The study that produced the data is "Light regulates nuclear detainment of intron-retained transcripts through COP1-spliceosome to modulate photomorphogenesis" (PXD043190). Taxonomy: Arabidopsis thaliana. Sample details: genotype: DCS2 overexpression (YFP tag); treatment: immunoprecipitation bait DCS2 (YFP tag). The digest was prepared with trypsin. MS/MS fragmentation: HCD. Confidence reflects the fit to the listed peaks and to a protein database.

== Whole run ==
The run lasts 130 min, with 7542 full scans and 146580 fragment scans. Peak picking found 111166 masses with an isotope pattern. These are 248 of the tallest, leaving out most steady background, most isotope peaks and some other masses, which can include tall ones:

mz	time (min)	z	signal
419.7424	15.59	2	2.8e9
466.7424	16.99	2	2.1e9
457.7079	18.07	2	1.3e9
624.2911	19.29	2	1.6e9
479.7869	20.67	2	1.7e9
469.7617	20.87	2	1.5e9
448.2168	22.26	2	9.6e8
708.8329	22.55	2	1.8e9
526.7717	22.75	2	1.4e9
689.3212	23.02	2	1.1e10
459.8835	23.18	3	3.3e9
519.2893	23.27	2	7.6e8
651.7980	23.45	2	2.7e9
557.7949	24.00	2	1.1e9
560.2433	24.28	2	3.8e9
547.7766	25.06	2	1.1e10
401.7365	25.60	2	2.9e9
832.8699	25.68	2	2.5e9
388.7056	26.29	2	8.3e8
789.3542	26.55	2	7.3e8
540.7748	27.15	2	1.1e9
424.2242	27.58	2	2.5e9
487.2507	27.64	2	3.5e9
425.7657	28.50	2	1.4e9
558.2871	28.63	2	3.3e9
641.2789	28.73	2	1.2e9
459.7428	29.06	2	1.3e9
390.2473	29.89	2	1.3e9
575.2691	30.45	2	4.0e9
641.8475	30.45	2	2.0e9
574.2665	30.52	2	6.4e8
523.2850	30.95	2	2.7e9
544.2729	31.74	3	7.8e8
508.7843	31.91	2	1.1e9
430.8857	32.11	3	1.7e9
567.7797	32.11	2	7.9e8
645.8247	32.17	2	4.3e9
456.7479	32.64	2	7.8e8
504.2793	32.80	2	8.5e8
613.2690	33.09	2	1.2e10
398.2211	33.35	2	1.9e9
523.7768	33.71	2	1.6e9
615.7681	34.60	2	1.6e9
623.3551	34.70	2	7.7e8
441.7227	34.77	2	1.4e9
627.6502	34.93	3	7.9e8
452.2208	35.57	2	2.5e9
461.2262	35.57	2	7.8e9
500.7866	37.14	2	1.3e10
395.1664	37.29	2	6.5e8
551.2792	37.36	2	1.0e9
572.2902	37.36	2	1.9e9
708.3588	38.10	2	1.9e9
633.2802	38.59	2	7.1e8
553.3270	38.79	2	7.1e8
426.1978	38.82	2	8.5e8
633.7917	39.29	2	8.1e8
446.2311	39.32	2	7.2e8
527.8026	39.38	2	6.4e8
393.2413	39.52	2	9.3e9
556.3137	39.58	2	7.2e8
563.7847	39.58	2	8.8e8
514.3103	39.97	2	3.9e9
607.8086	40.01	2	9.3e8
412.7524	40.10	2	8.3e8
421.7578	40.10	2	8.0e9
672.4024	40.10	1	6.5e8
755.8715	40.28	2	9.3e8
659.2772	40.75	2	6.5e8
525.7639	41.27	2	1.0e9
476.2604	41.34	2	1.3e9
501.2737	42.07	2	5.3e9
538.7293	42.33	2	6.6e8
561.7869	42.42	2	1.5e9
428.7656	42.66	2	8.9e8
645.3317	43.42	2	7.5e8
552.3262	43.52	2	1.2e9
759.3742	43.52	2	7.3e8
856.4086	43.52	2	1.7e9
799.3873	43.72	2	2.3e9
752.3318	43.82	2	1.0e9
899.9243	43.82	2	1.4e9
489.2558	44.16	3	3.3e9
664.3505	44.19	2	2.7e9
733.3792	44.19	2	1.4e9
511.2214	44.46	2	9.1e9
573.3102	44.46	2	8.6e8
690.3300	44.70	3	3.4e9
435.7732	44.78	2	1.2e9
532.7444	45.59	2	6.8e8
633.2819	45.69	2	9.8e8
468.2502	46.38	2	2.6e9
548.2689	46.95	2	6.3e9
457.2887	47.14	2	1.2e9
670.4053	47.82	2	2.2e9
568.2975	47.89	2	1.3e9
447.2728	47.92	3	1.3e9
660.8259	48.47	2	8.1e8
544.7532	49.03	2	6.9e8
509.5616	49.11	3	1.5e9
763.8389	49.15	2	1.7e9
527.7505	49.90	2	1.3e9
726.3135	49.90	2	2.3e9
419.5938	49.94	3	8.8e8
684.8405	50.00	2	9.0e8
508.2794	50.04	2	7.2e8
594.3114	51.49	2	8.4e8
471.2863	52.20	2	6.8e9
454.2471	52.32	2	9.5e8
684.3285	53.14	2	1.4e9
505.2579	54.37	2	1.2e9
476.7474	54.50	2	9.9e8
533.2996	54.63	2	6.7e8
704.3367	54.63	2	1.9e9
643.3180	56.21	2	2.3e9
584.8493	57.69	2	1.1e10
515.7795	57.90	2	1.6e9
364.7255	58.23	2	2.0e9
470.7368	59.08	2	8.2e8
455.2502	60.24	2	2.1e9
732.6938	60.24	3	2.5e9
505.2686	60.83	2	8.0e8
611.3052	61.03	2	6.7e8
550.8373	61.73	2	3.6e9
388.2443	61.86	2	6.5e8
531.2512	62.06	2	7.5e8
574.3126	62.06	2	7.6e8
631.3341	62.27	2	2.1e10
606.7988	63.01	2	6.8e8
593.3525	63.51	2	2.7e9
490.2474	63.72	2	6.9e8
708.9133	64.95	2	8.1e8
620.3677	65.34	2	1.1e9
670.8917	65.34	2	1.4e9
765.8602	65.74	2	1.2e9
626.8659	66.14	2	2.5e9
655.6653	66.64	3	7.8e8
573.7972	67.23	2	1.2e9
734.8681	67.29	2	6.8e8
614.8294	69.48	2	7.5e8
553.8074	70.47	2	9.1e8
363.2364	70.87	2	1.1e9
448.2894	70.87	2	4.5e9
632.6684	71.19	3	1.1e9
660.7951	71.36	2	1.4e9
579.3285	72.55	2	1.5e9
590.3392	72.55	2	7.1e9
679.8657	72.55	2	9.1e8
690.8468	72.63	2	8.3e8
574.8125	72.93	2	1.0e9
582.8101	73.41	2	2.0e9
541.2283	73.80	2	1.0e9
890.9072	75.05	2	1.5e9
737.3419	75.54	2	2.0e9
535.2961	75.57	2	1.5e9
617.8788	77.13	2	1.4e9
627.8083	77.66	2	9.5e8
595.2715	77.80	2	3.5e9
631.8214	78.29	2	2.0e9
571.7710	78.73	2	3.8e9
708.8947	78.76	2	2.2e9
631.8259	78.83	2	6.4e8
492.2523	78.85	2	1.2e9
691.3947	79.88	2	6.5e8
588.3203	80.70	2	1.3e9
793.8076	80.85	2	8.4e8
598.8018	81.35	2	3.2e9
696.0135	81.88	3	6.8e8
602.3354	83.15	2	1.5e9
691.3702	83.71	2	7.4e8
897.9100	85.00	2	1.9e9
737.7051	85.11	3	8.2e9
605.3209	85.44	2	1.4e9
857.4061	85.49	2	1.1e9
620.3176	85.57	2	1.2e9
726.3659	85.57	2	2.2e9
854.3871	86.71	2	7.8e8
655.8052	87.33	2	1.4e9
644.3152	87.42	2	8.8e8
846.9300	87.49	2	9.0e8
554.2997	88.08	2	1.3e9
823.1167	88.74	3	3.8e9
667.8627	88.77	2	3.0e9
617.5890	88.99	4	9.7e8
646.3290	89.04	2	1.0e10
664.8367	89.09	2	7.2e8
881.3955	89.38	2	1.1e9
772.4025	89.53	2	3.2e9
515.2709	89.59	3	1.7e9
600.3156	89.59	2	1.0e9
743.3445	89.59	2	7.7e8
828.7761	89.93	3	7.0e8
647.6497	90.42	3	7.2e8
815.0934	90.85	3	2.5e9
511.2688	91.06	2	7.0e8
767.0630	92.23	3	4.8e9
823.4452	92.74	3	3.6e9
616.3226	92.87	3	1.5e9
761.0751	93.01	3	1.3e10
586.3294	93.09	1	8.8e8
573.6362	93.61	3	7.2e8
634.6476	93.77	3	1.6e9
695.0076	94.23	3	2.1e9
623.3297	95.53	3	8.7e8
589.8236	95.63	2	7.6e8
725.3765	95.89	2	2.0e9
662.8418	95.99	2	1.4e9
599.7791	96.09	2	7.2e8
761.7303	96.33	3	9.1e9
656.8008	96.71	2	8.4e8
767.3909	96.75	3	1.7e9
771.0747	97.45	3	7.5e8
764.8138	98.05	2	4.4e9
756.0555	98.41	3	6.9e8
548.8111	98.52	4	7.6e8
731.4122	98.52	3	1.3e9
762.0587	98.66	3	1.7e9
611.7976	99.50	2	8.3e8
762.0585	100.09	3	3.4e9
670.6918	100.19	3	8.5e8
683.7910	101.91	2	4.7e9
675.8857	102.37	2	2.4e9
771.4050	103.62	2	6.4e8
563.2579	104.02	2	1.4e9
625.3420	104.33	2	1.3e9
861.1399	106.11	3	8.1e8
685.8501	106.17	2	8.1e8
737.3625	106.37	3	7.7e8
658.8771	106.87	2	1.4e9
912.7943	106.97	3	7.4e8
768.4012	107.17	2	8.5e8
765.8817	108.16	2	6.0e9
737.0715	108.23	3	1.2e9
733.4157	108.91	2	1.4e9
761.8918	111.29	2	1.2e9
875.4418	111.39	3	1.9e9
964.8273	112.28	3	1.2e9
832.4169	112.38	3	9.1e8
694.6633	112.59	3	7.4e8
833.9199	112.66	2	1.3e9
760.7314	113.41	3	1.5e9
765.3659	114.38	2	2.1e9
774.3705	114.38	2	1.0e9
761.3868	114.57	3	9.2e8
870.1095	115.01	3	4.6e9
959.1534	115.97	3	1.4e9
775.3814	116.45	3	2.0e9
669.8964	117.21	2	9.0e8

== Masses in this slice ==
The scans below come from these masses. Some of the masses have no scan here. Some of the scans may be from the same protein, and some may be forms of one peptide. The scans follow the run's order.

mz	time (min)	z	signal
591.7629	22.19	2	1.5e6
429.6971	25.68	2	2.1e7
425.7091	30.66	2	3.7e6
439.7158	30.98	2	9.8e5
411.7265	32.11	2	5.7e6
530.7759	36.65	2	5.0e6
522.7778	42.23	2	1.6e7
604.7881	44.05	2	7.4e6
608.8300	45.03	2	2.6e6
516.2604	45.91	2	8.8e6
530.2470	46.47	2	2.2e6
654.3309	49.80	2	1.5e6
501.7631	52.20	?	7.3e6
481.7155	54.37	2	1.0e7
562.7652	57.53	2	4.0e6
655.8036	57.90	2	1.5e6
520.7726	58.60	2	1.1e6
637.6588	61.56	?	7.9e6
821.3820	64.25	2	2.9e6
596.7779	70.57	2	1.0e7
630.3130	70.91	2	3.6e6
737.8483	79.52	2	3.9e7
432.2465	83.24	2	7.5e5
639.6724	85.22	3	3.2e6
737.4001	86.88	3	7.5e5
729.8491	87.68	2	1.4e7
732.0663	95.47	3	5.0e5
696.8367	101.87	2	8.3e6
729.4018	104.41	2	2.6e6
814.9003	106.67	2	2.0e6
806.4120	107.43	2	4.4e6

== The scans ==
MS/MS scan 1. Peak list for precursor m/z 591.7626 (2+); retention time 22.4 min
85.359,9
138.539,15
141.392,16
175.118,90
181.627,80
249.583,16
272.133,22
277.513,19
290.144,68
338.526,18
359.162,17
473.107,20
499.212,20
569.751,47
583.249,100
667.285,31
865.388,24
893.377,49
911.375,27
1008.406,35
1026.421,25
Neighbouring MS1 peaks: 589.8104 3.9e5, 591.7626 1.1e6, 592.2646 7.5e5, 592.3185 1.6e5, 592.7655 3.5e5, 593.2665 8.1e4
Peptide candidates: {"RDYMTPEDR": "99%"}
Peak annotations: y1+ (175.118); b2+ (272.133); y2+ (290.144); y4-NH3+ (499.212); precursor-NH3++ (583.249); b5+ (667.285); a7+ (865.388); b7+ (893.377); y7+ (911.375); b8+ (1008.406); y8+ (1026.421)

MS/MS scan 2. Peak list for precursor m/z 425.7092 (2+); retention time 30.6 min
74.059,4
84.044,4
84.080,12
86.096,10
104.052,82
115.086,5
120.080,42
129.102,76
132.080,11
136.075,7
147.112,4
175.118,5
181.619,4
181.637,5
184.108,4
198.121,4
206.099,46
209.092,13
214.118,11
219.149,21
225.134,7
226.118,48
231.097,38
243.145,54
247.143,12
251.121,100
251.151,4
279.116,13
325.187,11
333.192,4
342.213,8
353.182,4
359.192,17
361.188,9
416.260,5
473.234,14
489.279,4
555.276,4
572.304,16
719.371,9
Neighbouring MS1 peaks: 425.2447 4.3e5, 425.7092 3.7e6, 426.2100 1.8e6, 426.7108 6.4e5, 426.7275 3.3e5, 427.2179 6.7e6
Peptide candidates: {"MFVNKPD": "99%"}
Peak annotations: immonium K-NH3 (84.080); immonium M (104.052); immonium F (120.080); int VN (214.118); int FV-CO (219.149); y2+ (231.097); int NK (243.145); int FV (247.143); a2+ (251.121); b2+ (279.116); int VNK (342.213); y3+ (359.192); int FVN (361.188); y4+ (473.234); int FVNK (489.279); y5-NH3+ (555.276); y5+ (572.304); y6+ (719.371)

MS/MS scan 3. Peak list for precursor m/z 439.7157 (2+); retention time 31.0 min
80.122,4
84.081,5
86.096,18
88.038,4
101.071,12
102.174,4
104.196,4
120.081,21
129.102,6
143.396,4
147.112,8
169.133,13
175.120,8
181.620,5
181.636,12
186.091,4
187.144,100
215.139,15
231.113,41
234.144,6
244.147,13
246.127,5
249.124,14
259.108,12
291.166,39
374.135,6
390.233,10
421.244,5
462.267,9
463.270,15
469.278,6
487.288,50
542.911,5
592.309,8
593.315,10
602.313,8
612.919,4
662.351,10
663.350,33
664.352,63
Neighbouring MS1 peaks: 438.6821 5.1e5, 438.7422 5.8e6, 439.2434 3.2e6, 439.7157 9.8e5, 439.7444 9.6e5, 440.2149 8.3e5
Peptide candidates: {"EFDPVGSK": "99%"}
Peak annotations: immonium K-NH3 (84.081); immonium D (88.038); immonium F (120.081); y1-H2O+ (129.102); y1+ (147.112); y2+ (234.144); y5++ (244.147); a2+ (249.124); b2-H2O+ (259.108); y3+ (291.166); b3-H2O+ (374.135); y4+ (390.233); y5-H2O+ (469.278); y5+ (487.288); y6+ (602.313)

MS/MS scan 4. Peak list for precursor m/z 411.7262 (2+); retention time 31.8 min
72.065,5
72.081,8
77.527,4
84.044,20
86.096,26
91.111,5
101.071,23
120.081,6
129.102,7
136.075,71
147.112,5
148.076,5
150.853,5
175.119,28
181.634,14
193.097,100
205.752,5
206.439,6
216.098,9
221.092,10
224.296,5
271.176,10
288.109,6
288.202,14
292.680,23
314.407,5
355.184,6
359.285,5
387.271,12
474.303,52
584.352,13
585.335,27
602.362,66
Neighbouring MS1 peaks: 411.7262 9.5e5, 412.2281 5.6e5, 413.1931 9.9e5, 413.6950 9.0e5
Peptide candidates: {"GYQSVLR": "99%"}
Peak annotations: immonium V (72.081); immonium Q-NH3 (84.044); immonium L/I (86.096); immonium Q (101.071); immonium Y (136.075); y1+ (175.119); a2+ (193.097); int QS (216.098); b2+ (221.092); y2-NH3+ (271.176); y2+ (288.202); y5-H2O++ (292.680); y3+ (387.271); y4+ (474.303); y5-H2O+ (584.352); y5-NH3+ (585.335); y5+ (602.362)

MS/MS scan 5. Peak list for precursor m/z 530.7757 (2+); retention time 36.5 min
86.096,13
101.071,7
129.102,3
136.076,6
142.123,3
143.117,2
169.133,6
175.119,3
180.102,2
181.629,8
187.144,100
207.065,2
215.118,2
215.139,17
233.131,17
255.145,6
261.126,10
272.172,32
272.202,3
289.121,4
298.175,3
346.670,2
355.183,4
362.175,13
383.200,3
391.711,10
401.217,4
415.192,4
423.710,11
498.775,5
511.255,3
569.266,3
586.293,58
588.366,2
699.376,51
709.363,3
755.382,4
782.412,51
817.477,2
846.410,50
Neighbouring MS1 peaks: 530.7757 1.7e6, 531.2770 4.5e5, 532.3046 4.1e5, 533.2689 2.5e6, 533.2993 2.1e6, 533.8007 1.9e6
Peptide candidates: {"TIM(ox)LGQEPR": "99%"}
Peak annotations: immonium L/I (86.096); immonium Q (101.071); y1+ (175.119); a2+ (187.144); b2+ (215.139); int IM(ox)-CO (233.131); y2-NH3+ (255.145); int IM(ox) (261.126); y2+ (272.172); b3-CH4SO+ (298.175); b3+ (362.175); y3-H2O+ (383.200); y7-CH4SO++ (391.711); y3+ (401.217); y7++ (423.710); precursor-CH4SO++ (498.775); y5-NH3+ (569.266); y5+ (586.293); y6+ (699.376); y7-CH4SO+ (782.412); y7+ (846.410)

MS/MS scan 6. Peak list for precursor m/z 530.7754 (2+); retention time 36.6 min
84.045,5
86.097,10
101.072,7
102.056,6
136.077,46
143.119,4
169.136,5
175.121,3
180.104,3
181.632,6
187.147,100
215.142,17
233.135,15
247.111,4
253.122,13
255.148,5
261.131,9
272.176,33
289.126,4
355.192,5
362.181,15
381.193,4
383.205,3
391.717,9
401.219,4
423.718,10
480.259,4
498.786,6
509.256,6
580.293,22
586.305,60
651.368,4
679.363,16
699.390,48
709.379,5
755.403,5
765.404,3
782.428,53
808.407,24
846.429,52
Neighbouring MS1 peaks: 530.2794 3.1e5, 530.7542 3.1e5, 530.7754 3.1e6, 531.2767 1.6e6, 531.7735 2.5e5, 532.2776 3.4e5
The same precursor as scan 5 and at about the same time. Shared peaks include that scan's b3+, y1+, y2+, y3+, y5+, y6+, y7+ and y7++.
Peptide candidates: {"TIM(ox)LGQEPR": "99%"}
Peak annotations: immonium E-H2O (84.045); immonium L/I (86.097); immonium Q (101.072); immonium E (102.056); y1+ (175.121); a2+ (187.147); b2+ (215.142); int IM(ox)-CO (233.135); y2-NH3+ (255.148); int IM(ox) (261.131); y2+ (272.176); b3+ (362.181); y7-CH4SO++ (391.717); y3+ (401.219); y7++ (423.718); y8++ (480.259); precursor-CH4SO++ (498.786); y5+ (586.305); y6+ (699.390); y7-CH4SO+ (782.428); y7+ (846.429)

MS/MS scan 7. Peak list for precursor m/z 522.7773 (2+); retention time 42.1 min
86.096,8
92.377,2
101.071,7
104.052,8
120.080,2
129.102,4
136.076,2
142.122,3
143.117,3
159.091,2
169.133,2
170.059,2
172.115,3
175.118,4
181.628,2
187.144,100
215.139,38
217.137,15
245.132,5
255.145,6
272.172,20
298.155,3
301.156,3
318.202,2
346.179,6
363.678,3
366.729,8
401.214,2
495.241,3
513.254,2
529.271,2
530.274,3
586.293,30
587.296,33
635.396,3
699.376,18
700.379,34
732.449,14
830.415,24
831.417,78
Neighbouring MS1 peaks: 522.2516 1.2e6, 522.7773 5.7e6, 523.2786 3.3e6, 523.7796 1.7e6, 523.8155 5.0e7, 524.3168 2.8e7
Relative to scan 6, this peptide measures about 16.00 Da lighter. Recurring here: scan 6's b2+, y1+, y2+, y3+, y5+ and y6+. Shifted by that mass: scan 6's b3+ to 346.179, y7+ to 830.415.
Peptide candidates: {"TIMLGQEPR": "99%"}
Peak annotations: immonium L/I (86.096); immonium Q (101.071); immonium M (104.052); y1+ (175.118); a2+ (187.144); b2+ (215.139); int IM-CO (217.137); int IM (245.132); y2-NH3+ (255.145); y2+ (272.172); b3+ (346.179); y3+ (401.214); y4+ (529.271); y5+ (586.293); y6+ (699.376); y7+ (830.415)

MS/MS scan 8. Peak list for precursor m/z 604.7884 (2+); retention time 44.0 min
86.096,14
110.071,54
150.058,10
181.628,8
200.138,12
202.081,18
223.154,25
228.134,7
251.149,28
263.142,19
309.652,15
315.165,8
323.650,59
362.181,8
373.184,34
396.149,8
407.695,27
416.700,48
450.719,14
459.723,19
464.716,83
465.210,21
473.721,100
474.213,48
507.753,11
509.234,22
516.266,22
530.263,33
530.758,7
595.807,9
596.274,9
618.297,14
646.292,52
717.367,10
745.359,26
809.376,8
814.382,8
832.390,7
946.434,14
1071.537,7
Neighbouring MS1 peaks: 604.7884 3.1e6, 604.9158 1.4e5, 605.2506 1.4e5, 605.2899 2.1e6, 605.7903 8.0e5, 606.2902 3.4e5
Peptide candidates: {"HLEEHVSNLM": "99%"}
Peak annotations: immonium L/I (86.096); immonium H (110.071); y1+ (150.058); int NL-CO (200.138); int SN (202.081); a2+ (223.154); int NL (228.134); b2+ (251.149); y2+ (263.142); int SNL (315.165); b5++ (323.650); b3-H2O+ (362.181); b6++ (373.184); int EEH (396.149); b7-H2O++ (407.695); b7++ (416.700); b8-H2O++ (464.716); b8-NH3++ (465.210); b8++ (473.721); b4+ (509.234); b9++ (530.263); precursor-NH3++ (596.274); a5+ (618.297); b5+ (646.292); a6+ (717.367); b6+ (745.359); b7-H2O+ (814.382); b7+ (832.390); b8+ (946.434)

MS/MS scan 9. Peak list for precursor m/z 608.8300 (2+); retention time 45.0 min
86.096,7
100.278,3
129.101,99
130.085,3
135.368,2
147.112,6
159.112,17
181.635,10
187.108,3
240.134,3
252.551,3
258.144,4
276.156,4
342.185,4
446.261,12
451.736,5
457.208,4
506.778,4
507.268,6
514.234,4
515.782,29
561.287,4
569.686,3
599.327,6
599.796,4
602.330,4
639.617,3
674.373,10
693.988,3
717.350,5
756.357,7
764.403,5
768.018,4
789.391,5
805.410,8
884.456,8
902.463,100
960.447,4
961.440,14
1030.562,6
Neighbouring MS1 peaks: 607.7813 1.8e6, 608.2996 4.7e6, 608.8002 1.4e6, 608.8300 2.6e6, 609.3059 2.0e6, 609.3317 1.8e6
Peptide candidates: {"SVKPMLDGLEK": "99%"}
Peak annotations: immonium L/I (86.096); y1-H2O+ (129.101); y1-NH3+ (130.085); y1+ (147.112); a2+ (159.112); b2+ (187.108); y2-H2O+ (258.144); y2+ (276.156); int PML (342.185); y4+ (446.261); y8++ (451.736); int PMLD (457.208); y9-H2O++ (506.778); y9-NH3++ (507.268); int PMLDG (514.234); y9++ (515.782); y5+ (561.287); y6+ (674.373); y7+ (805.410); y8-H2O+ (884.456); y8+ (902.463); y9+ (1030.562)

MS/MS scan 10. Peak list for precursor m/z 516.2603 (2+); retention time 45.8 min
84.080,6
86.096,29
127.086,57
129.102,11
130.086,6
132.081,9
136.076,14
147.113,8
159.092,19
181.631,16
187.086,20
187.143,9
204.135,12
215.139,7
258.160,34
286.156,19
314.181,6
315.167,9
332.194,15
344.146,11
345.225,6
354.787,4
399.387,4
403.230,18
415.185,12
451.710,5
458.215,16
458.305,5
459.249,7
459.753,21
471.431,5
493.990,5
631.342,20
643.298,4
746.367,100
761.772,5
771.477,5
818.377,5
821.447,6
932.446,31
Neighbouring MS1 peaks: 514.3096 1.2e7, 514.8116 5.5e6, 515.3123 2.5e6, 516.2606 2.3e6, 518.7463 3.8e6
Peptide candidates: {"VWDDLAQGK": "99%"}
Peak annotations: immonium K-NH3 (84.080); immonium L/I (86.096); y1-H2O+ (129.102); y1-NH3+ (130.086); y1+ (147.113); immonium W (159.092); y2+ (204.135); a2+ (258.160); b2+ (286.156); y3-H2O+ (314.181); y3-NH3+ (315.167); y3+ (332.194); int DDL (344.146); y4+ (403.230); int DDLA (415.185); y8-NH3++ (458.215); y6+ (631.342); y7+ (746.367); y8+ (932.446)

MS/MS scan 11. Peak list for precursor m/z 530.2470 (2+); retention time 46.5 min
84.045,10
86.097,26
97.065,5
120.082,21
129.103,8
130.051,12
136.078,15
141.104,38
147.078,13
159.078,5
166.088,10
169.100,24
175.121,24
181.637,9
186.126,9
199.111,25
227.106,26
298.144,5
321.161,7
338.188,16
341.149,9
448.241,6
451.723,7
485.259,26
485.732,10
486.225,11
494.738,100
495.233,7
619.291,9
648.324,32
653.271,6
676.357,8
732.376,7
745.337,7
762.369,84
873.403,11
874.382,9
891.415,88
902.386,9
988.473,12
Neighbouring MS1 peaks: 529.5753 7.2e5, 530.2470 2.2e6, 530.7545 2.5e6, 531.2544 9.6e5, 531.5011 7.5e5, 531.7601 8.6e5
Peptide candidates: {"APENYFYR": "99%"}
Peak annotations: immonium E-H2O (84.045); immonium F (120.082); immonium Y (136.078); a2+ (141.104); b2+ (169.100); y1+ (175.121); int PE-CO (199.111); int PE (227.106); b3+ (298.144); y2-NH3+ (321.161); y2+ (338.188); int PEN (341.149); y3+ (485.259); y7-H2O++ (485.732); y7-NH3++ (486.225); y7++ (494.738); y4+ (648.324); y5-NH3+ (745.337); y5+ (762.369); y6-H2O+ (873.403); y6-NH3+ (874.382); y6+ (891.415); y7+ (988.473)

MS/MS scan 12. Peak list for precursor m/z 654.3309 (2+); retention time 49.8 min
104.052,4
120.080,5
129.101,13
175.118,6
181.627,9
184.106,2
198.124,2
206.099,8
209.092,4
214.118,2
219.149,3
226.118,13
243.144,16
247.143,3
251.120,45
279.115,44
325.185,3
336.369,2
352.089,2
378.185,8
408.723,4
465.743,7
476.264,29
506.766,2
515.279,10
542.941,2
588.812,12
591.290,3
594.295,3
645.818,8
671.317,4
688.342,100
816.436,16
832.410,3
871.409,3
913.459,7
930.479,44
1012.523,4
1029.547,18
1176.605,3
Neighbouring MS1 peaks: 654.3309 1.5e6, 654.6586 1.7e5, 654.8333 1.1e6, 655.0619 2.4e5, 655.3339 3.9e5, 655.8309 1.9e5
Relative to scan 2, the neutral mass is about 457.24 Da heavier. Recurring here: that scan's b2+. Moved by the same mass: that scan's y2+ to 688.342 (y6+ here), y3+ to 816.436 (y7+ here), y4+ to 930.479 (y8+ here), y5+ to 1029.547 (y9+ here).
Peptide candidates: {"MFVNKPDGMIR": "99%"}
Peak annotations: immonium M (104.052); immonium F (120.080); y1+ (175.118); int VN (214.118); int FV-CO (219.149); int NK (243.144); int FV (247.143); a2+ (251.120); b2+ (279.115); b3+ (378.185); y7++ (408.723); y8++ (465.743); y4+ (476.264); y9-NH3++ (506.766); y9++ (515.279); y10++ (588.812); y5+ (591.290); precursor-NH3++ (645.818); y6-NH3+ (671.317); y6+ (688.342); y7+ (816.436); b8-H2O+ (871.409); y8-NH3+ (913.459); y8+ (930.479); y9-NH3+ (1012.523); y9+ (1029.547)

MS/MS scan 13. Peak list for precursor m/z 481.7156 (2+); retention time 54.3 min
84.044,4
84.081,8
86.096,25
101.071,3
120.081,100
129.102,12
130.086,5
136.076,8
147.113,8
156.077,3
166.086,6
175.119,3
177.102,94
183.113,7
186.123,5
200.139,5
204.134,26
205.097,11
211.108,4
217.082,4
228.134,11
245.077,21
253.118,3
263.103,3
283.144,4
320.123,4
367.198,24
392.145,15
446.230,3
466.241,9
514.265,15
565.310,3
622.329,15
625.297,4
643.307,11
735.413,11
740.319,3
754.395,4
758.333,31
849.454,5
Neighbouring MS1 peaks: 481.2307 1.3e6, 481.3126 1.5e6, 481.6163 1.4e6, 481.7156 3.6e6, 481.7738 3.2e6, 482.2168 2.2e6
Peptide candidates: {"GFDEFYGK": "99%"}
Peak annotations: immonium E-H2O (84.044); immonium K-NH3 (84.081); immonium F (120.081); y1-H2O+ (129.102); y1-NH3+ (130.086); immonium Y (136.076); y1+ (147.113); a2+ (177.102); y2-H2O+ (186.123); y2+ (204.134); b2+ (205.097); int DE-CO (217.082); int DE (245.077); int FD (263.103); b3+ (320.123); y3+ (367.198); int FDE (392.145); y4+ (514.265); y5-H2O+ (625.297); y5+ (643.307); y6-H2O+ (740.319); y6+ (758.333)

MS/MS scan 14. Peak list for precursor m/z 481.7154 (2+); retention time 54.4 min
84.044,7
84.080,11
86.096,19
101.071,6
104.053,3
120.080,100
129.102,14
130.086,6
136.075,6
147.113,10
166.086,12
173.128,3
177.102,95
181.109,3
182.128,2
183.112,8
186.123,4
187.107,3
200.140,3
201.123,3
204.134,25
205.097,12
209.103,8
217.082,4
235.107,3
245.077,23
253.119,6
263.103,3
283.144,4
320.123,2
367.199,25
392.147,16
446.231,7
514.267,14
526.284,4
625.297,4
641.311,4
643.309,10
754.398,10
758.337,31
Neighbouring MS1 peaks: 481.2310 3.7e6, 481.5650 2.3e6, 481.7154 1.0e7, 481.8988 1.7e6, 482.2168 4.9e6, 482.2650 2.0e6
The same precursor as scan 13 and at about the same time. The peaks in common include that scan's b2+, b3+, y1+, y2+, y3+, y4+, y5+ and y6+.
Peptide candidates: {"GFDEFYGK": "99%"}
Peak annotations: immonium E-H2O (84.044); immonium K-NH3 (84.080); immonium F (120.080); y1-H2O+ (129.102); y1-NH3+ (130.086); immonium Y (136.075); y1+ (147.113); a2+ (177.102); y2-H2O+ (186.123); y2-NH3+ (187.107); y2+ (204.134); b2+ (205.097); int DE-CO (217.082); int FD-CO (235.107); int DE (245.077); int FD (263.103); b3+ (320.123); y3+ (367.199); int FDE (392.147); y4+ (514.267); y5-H2O+ (625.297); y5+ (643.309); y6+ (758.337)

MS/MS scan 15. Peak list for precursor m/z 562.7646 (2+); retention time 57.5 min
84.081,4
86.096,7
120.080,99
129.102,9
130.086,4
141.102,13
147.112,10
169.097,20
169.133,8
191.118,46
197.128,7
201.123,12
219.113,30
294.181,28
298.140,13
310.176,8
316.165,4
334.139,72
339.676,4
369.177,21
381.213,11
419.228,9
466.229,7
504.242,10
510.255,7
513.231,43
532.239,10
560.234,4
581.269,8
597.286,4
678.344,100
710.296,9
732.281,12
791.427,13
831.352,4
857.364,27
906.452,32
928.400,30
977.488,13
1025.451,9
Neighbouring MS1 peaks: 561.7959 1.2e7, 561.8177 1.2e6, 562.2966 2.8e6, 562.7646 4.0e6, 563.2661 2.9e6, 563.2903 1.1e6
Peptide candidates: {"VPAFEDGDFK": "99%"}
Peak annotations: immonium K-NH3 (84.081); immonium F (120.080); y1-H2O+ (129.102); y1-NH3+ (130.086); y1+ (147.112); a2+ (169.133); b2+ (197.128); y2+ (294.181); int PAF (316.165); y4+ (466.229); y9++ (513.231); int PAFED (560.234); y6+ (710.296); b8+ (831.352); y7+ (857.364); y8+ (928.400); y9+ (1025.451)

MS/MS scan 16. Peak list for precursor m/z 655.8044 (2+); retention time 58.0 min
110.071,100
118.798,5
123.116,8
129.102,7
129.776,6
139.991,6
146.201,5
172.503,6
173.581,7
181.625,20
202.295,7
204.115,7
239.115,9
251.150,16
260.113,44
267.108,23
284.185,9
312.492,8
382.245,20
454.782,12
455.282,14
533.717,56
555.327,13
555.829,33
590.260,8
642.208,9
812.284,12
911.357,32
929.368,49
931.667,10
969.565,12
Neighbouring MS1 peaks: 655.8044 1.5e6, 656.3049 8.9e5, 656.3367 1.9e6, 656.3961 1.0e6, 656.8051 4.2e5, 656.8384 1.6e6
Peptide candidates: {"HEEMDSTVHLL": "99%"}
Peak annotations: immonium H (110.071); a2+ (239.115); int HL (251.150); b2+ (267.108); y3+ (382.245); b9++ (533.717); b10++ (590.260); b7-H2O+ (812.284); b8-H2O+ (911.357); b8+ (929.368)

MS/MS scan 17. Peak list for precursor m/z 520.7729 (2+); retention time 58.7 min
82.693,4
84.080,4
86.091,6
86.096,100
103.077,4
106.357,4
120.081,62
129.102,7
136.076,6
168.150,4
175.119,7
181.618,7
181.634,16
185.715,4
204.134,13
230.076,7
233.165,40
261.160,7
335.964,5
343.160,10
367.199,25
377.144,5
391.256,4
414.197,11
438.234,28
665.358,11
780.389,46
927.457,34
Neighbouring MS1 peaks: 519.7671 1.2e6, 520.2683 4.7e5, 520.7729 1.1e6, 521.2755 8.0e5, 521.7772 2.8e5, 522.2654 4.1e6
Peptide candidates: {"IFDNIAYGK": "99%"}
Peak annotations: immonium K-NH3 (84.080); immonium L/I (86.096); immonium F (120.081); y1-H2O+ (129.102); immonium Y (136.076); y2+ (204.134); int DN (230.076); a2+ (233.165); b2+ (261.160); int DNI (343.160); y3+ (367.199); int FDN (377.144); int DNIA (414.197); y4+ (438.234); y6+ (665.358); y7+ (780.389); y8+ (927.457)

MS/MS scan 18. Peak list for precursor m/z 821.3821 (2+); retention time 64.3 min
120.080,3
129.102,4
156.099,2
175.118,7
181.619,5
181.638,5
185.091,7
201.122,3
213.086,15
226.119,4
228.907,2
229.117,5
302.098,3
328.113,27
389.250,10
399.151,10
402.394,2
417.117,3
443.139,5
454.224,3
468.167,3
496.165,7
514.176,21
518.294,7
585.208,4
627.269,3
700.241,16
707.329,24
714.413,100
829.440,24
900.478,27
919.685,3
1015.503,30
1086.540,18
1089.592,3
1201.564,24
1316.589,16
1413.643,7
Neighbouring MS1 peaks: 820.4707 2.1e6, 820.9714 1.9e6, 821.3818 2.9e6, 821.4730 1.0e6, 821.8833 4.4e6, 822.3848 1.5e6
Peptide candidates: {"IDPDDADADPVETIR": "99%"}
Peak annotations: y1+ (175.118); int DP-CO (185.091); a2+ (201.122); int DP (213.086); b2+ (229.117); int DDA (302.098); int DPD (328.113); y3+ (389.250); int PDDA (399.151); int DPDD (443.139); int PDDAD (514.176); y4+ (518.294); b6+ (627.269); y13++ (707.329); y6+ (714.413); y7+ (829.440); y8+ (900.478); y9+ (1015.503); y10+ (1086.540); y11+ (1201.564); y12+ (1316.589); y13+ (1413.643)

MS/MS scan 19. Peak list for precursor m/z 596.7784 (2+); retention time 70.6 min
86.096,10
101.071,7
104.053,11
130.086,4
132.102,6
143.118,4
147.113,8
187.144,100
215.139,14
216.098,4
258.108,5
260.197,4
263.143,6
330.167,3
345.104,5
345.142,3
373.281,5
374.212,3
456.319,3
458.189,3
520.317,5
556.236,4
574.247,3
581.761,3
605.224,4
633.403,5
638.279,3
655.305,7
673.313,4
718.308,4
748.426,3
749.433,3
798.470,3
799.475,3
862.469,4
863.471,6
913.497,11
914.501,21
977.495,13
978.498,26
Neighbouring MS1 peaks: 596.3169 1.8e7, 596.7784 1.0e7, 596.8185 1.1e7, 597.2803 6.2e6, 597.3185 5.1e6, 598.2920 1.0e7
Peptide candidates: {"TNEQTVQEML": "95%"}
Peak annotations: immonium L/I (86.096); immonium Q (101.071); immonium M (104.053); y1+ (132.102); b2+ (216.098); y2+ (263.143); b3+ (345.142); b5-H2O+ (556.236); b5+ (574.247); b6-H2O+ (655.305); b6+ (673.313)

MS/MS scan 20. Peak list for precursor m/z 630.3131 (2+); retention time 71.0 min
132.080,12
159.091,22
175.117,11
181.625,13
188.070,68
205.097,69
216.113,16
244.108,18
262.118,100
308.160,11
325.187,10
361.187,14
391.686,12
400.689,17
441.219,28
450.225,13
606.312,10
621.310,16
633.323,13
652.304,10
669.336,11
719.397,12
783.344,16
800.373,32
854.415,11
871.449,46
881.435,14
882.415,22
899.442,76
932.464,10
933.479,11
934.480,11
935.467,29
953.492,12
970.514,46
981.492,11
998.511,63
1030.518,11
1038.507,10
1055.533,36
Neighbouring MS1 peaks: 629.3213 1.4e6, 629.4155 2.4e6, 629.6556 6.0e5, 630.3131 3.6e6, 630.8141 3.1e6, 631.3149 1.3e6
Peptide candidates: {"QTGRPEMVVGW": "99%"}
Peak annotations: immonium W (159.091); y1+ (205.097); y2-H2O+ (244.108); y2+ (262.118); y3+ (361.187); b7-H2O++ (391.686); b7++ (400.689); b8-H2O++ (441.219); b8++ (450.225); precursor-H2O++ (621.310); b6-NH3+ (652.304); b6+ (669.336); b7-NH3+ (783.344); b7+ (800.373); a8+ (871.449); b8-H2O+ (881.435); b8-NH3+ (882.415); b8+ (899.442); a9+ (970.514); b9-NH3+ (981.492); b9+ (998.511); y9+ (1030.518); b10-NH3+ (1038.507); b10+ (1055.533)

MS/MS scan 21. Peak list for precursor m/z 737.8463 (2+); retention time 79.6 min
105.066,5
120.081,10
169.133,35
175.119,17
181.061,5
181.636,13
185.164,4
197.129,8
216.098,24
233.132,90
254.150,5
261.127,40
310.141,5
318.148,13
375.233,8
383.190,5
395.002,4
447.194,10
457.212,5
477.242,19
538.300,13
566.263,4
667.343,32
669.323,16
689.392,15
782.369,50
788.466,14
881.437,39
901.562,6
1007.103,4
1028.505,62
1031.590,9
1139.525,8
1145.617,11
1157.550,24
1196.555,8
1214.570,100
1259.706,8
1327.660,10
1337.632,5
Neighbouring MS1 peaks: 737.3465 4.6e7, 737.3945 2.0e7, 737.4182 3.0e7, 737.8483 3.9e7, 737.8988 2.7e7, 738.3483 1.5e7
Peptide candidates: {"M(ox)LGEFVDEYTVR": "99%"}
Peak annotations: immonium F (120.081); y1+ (175.119); b2-CH4SO+ (197.129); a2+ (233.132); b3-CH4SO+ (254.150); b2+ (261.127); b3+ (318.148); y3+ (375.233); b4-CH4SO+ (383.190); b4+ (447.194); y4+ (538.300); y5+ (667.343); y6+ (782.369); y7+ (881.437); y8+ (1028.505); y9+ (1157.550); y10-H2O+ (1196.555); y10+ (1214.570); y11+ (1327.660)

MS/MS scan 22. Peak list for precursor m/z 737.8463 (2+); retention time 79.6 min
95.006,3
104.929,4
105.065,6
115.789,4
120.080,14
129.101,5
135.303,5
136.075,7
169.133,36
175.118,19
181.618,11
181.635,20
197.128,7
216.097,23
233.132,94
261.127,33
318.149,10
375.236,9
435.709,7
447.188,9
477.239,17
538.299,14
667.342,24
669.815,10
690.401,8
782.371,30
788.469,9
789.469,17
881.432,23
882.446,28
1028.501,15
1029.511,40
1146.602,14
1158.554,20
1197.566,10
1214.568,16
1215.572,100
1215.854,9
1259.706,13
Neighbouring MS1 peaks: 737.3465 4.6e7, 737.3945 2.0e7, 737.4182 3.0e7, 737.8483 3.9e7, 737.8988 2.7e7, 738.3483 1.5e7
The same precursor as scan 21 and at about the same time. Recurring here: that scan's y1+, y3+, y4+, y5+, y6+, y7+, y8+ and y10+.
Peptide candidates: {"M(ox)LGEFVDEYTVR": "99%"}
Peak annotations: immonium F (120.080); immonium Y (136.075); y1+ (175.118); b2-CH4SO+ (197.128); a2+ (233.132); b2+ (261.127); b3+ (318.149); y3+ (375.236); b4+ (447.188); y4+ (538.299); y5+ (667.342); y6+ (782.371); y7+ (881.432); y8+ (1028.501); y10+ (1214.568)

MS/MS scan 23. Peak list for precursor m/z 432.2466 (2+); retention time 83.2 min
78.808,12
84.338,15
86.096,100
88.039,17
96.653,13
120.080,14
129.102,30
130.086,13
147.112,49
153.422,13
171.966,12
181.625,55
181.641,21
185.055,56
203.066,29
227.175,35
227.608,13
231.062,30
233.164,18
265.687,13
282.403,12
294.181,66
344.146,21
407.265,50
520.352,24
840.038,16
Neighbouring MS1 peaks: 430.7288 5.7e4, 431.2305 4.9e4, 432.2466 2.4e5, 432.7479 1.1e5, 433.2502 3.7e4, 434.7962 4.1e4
Peptide candidates: {"DDLILFK": "98%"}
Peak annotations: immonium L/I (86.096); a1+ (88.039); immonium F (120.080); y1-H2O+ (129.102); y1-NH3+ (130.086); y1+ (147.112); a2+ (203.066); int LI (227.175); b2+ (231.062); y2+ (294.181); b3+ (344.146); y3+ (407.265); y4+ (520.352)

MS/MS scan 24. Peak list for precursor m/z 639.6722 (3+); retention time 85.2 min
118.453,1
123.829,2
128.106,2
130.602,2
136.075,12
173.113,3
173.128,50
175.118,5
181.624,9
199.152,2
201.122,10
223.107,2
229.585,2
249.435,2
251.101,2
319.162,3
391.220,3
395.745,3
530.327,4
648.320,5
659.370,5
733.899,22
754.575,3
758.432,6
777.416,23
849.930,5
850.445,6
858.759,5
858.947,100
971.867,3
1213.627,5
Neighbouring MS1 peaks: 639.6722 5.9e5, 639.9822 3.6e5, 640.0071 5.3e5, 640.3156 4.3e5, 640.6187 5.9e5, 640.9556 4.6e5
Peptide candidates: {"SIYSPRPTEQVEELLR": "99%"}
Peak annotations: immonium Y (136.075); a2+ (173.128); y1+ (175.118); b2+ (201.122); int YS-CO (223.107); int YS (251.101); y4+ (530.327); y5+ (659.370); y12++ (733.899); y6+ (758.432); y13++ (777.416); y14++ (858.947); y10+ (1213.627)

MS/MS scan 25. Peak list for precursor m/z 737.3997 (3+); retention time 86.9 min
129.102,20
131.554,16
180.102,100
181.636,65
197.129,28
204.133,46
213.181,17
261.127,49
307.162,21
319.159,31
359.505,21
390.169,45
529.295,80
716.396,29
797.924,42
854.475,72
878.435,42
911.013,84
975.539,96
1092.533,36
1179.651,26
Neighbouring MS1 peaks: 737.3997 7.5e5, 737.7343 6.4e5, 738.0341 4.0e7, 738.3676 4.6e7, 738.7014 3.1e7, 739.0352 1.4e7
Peptide candidates: {"LM(ox)EIINQRPTIIQDPLDGK": "90%"}
Peak annotations: y1-H2O+ (129.102); b2-CH4SO+ (197.129); y2+ (204.133); b2+ (261.127); y3+ (319.159); b3+ (390.169); y5+ (529.295); y14++ (797.924); y15++ (854.475); y16++ (911.013); y17++ (975.539)

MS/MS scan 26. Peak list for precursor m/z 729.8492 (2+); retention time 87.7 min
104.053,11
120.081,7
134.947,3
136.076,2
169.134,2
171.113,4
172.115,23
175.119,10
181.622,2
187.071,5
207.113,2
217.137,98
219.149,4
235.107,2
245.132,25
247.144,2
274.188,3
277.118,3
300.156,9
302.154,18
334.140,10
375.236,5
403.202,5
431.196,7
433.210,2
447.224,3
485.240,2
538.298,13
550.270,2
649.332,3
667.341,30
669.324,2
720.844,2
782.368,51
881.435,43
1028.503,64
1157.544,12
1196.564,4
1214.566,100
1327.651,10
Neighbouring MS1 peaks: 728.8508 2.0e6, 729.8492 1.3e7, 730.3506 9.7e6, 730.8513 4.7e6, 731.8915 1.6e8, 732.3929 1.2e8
Against scan 21, this peptide measures about 15.99 Da lighter. Shared peaks include scan 21's y4+, y5+, y6+, y7+, y8+, y9+, y10+ and y11+. Moved by the same mass: scan 21's b2+ to 245.132, b3+ to 302.154, b4+ to 431.196.
Peptide candidates: {"MLGEFVDEYTVR": "99%"}
Peak annotations: immonium M (104.053); immonium F (120.081); immonium Y (136.076); int LG (171.113); y1+ (175.119); int GE (187.071); a2+ (217.137); int FV-CO (219.149); b2+ (245.132); int FV (247.144); y2+ (274.188); int EF (277.118); int LGE (300.156); b3+ (302.154); int GEF (334.140); y3+ (375.236); a4+ (403.202); b4+ (431.196); int GEFV (433.210); int LGEF (447.224); y4+ (538.298); y5-H2O+ (649.332); y5+ (667.341); precursor-H2O++ (720.844); y6+ (782.368); y7+ (881.435); y8+ (1028.503); y9+ (1157.544); y10-H2O+ (1196.564); y10+ (1214.566); y11+ (1327.651)

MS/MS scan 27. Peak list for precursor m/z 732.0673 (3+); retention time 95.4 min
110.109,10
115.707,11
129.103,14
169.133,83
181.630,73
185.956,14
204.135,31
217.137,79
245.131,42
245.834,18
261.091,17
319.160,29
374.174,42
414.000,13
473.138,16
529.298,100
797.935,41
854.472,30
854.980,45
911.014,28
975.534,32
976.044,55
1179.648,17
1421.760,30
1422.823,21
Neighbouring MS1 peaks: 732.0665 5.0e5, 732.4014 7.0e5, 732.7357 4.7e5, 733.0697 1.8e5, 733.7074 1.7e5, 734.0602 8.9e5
Compared with scan 25, the neutral mass is about 16.00 Da lighter. The peaks in common include scan 25's y2+, y3+, y5+, y14++, y15++, y16++ and y17++. Shifted by that mass: scan 25's b2+ to 245.131, b3+ to 374.174.
Peptide candidates: {"LMEIINQRPTIIQDPLDGK": "90%"}
Peak annotations: y1-H2O+ (129.103); y2+ (204.135); a2+ (217.137); b2+ (245.131); int ME (261.091); y3+ (319.160); b3+ (374.174); y5+ (529.298); y14++ (797.935); y15++ (854.472); y15++ iso1 (854.980); y16++ (911.014); y17++ (975.534); y17++ iso1 (976.044); b12+ (1422.823)

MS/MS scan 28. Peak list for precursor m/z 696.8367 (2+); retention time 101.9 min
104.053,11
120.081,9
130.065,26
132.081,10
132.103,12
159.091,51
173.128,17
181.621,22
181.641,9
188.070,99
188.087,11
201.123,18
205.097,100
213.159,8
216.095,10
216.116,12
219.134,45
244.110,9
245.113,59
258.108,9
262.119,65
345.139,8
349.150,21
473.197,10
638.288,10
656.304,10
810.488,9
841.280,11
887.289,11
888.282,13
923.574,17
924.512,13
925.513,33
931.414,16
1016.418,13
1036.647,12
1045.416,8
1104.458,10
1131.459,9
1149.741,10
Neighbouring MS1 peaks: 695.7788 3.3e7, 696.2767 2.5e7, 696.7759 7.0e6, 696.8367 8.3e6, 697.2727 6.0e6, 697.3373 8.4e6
Compared with scan 19, this peptide measures about 200.12 Da heavier. Shared peaks include scan 19's b2+, b3+ and y1+.
Peptide candidates: {"TNEQTVQEMLSL": "85%"}
Peak annotations: immonium M (104.053); y1+ (132.103); y2-H2O+ (201.123); b2+ (216.095); y2+ (219.134); b3+ (345.139); b4+ (473.197)

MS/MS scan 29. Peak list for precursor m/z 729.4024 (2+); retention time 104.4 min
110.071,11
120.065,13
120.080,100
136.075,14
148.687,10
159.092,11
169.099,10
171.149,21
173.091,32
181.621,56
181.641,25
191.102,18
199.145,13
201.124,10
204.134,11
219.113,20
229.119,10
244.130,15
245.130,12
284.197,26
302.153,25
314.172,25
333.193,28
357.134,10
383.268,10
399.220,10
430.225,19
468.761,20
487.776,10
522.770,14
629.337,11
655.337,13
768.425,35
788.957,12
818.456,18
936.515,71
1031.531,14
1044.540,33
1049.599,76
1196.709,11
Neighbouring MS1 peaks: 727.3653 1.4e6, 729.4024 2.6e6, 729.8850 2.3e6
Peptide candidates: {"IGLVQQEPALFAAT": "99%"}
Peak annotations: y1+ (120.065); immonium F (120.080); int PA (169.099); y2-H2O+ (173.091); y2+ (191.102); int FA (219.113); y3-H2O+ (244.130); b3+ (284.197); b4+ (383.268); b7+ (768.425); b9+ (936.515); b10+ (1049.599)

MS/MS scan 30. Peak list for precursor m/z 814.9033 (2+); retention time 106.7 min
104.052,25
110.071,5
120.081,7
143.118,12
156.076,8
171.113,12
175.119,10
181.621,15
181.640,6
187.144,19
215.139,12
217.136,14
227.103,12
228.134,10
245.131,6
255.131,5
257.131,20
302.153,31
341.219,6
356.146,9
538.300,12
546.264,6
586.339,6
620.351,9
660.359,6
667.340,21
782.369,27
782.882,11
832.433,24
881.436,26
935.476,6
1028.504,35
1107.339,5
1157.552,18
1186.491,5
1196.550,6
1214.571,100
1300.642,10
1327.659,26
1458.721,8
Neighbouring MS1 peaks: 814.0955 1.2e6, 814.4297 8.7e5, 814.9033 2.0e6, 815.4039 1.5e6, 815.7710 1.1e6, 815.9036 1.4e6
Compared with scan 26, this peptide measures about 170.11 Da heavier. Recurring here: scan 26's y4+, y5+, y6+, y7+, y8+, y9+, y10+ and y11+.
Peptide candidates: {"GLMLGEFVDEYTVR": "99%"}
Peak annotations: immonium M (104.052); immonium F (120.081); a2+ (143.118); b2+ (171.113); y1+ (175.119); int LM-CO (217.136); int LM (245.131); b3+ (302.153); y4+ (538.300); y5+ (667.340); y6+ (782.369); y7+ (881.436); y8+ (1028.504); y9+ (1157.552); y10-H2O+ (1196.550); y10+ (1214.571); y11+ (1327.659)

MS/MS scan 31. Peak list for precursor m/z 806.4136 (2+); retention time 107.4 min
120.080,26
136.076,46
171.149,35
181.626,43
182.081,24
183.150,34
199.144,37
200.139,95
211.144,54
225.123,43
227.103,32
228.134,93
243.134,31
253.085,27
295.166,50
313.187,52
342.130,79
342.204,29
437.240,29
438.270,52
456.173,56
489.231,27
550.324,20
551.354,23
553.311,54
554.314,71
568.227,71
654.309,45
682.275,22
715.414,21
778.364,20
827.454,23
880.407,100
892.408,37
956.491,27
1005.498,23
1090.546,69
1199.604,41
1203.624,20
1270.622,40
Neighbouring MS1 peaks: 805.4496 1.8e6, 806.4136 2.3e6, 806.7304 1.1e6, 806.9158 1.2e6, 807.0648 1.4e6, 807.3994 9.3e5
Peptide candidates: {"VVNPEDPEPLINLY": "99%"}
Peak annotations: immonium Y (136.076); a2+ (171.149); y1+ (182.081); b2+ (199.144); y2+ (295.166); b3+ (313.187); int PED (342.130); int PEPL (437.240); int PLIN (438.270); int NPED (456.173); int PEPLI (550.324); int PLINL (551.354); int PEDPE (568.227); b6+ (654.309); b8+ (880.407); b10+ (1090.546); b11+ (1203.624)

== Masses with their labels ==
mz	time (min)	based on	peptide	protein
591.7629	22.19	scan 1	RDYMTPEDR	TIC100
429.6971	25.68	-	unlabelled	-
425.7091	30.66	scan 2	MFVNKPD	TIC100
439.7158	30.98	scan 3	EFDPVGSK	GSTF6 (or a close relative)
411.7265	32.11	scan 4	GYQSVLR	GNAT5
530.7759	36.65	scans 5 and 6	TIM(ox)LGQEPR	RPN11
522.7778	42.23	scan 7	TIMLGQEPR	RPN11
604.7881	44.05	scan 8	HLEEHVSNLM	RPN11
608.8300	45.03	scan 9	SVKPMLDGLEK	TIC100
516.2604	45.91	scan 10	VWDDLAQGK	TIC100
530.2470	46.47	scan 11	APENYFYR	ABCB19
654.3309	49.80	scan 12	MFVNKPDGMIR	TIC100
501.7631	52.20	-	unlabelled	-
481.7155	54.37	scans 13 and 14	GFDEFYGK	TIC100
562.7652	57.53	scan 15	VPAFEDGDFK	GSTF6 (or a close relative)
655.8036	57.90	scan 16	HEEMDSTVHLL	GNAT5
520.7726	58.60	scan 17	IFDNIAYGK	ABCB19
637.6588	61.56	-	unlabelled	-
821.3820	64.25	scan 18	IDPDDADADPVETIR	ABCB19
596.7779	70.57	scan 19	TNEQTVQEML	RPN11
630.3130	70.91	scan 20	QTGRPEMVVGW	RPN11
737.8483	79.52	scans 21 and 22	M(ox)LGEFVDEYTVR	RPN11
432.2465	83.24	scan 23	DDLILFK	RNR1
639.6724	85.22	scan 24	SIYSPRPTEQVEELLR	RNR1
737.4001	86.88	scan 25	LM(ox)EIINQRPTIIQDPLDGK	ABCB19
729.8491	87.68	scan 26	MLGEFVDEYTVR	RPN11
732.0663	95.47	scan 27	LMEIINQRPTIIQDPLDGK	ABCB19
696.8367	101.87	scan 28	TNEQTVQEMLSL	RPN11
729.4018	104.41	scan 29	IGLVQQEPALFAAT	ABCB19
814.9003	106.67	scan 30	GLMLGEFVDEYTVR	RPN11
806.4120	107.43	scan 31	VVNPEDPEPLINLY	RNR1

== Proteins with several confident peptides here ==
- Scans 1, 2, 9, 10, 12, 13 and 14: 6 peptides of Protein TIC 100 (TIC100, Q8LPR8). These scans cover residues 223-231, 286-294, 396-406, 556-563 and 583-593 of its 871 residues.
- Scans 3 and 15: 2 peptides of Glutathione S-transferase F6 (GSTF6, P42760). These scans cover residues 55-64 and 106-113 of its 208 residues. Each could also come from a close relative.
- Scans 4 and 16: 2 peptides of GCN5-related N-acetyltransferase 5, chloroplastic (GNAT5, Q9LR91). These scans cover residues 116-126 and 139-145 of its 319 residues.
- Scans 5, 6, 7, 8, 19, 20, 21, 22, 26, 28 and 30: 7 peptides of 26S proteasome non-ATPase regulatory subunit 14 homolog (RPN11, Q9LT08). These scans cover residues 54-67, 100-110, 166-174, 239-250 and 282-291 of its 308 residues.
- Scans 11, 17, 18, 25, 27 and 29: 5 peptides of ABC transporter B family member 19 (ABCB19, Q9LJX0). These scans cover residues 338-356, 668-675, 993-1007 and 1088-1110 of its 1252 residues.
- Scans 23, 24 and 31: 3 peptides of Ribonuclease II, chloroplastic/mitochondrial (RNR1, Q6NQJ6). These scans cover residues 252-267, 570-583 and 794-800 of its 803 residues.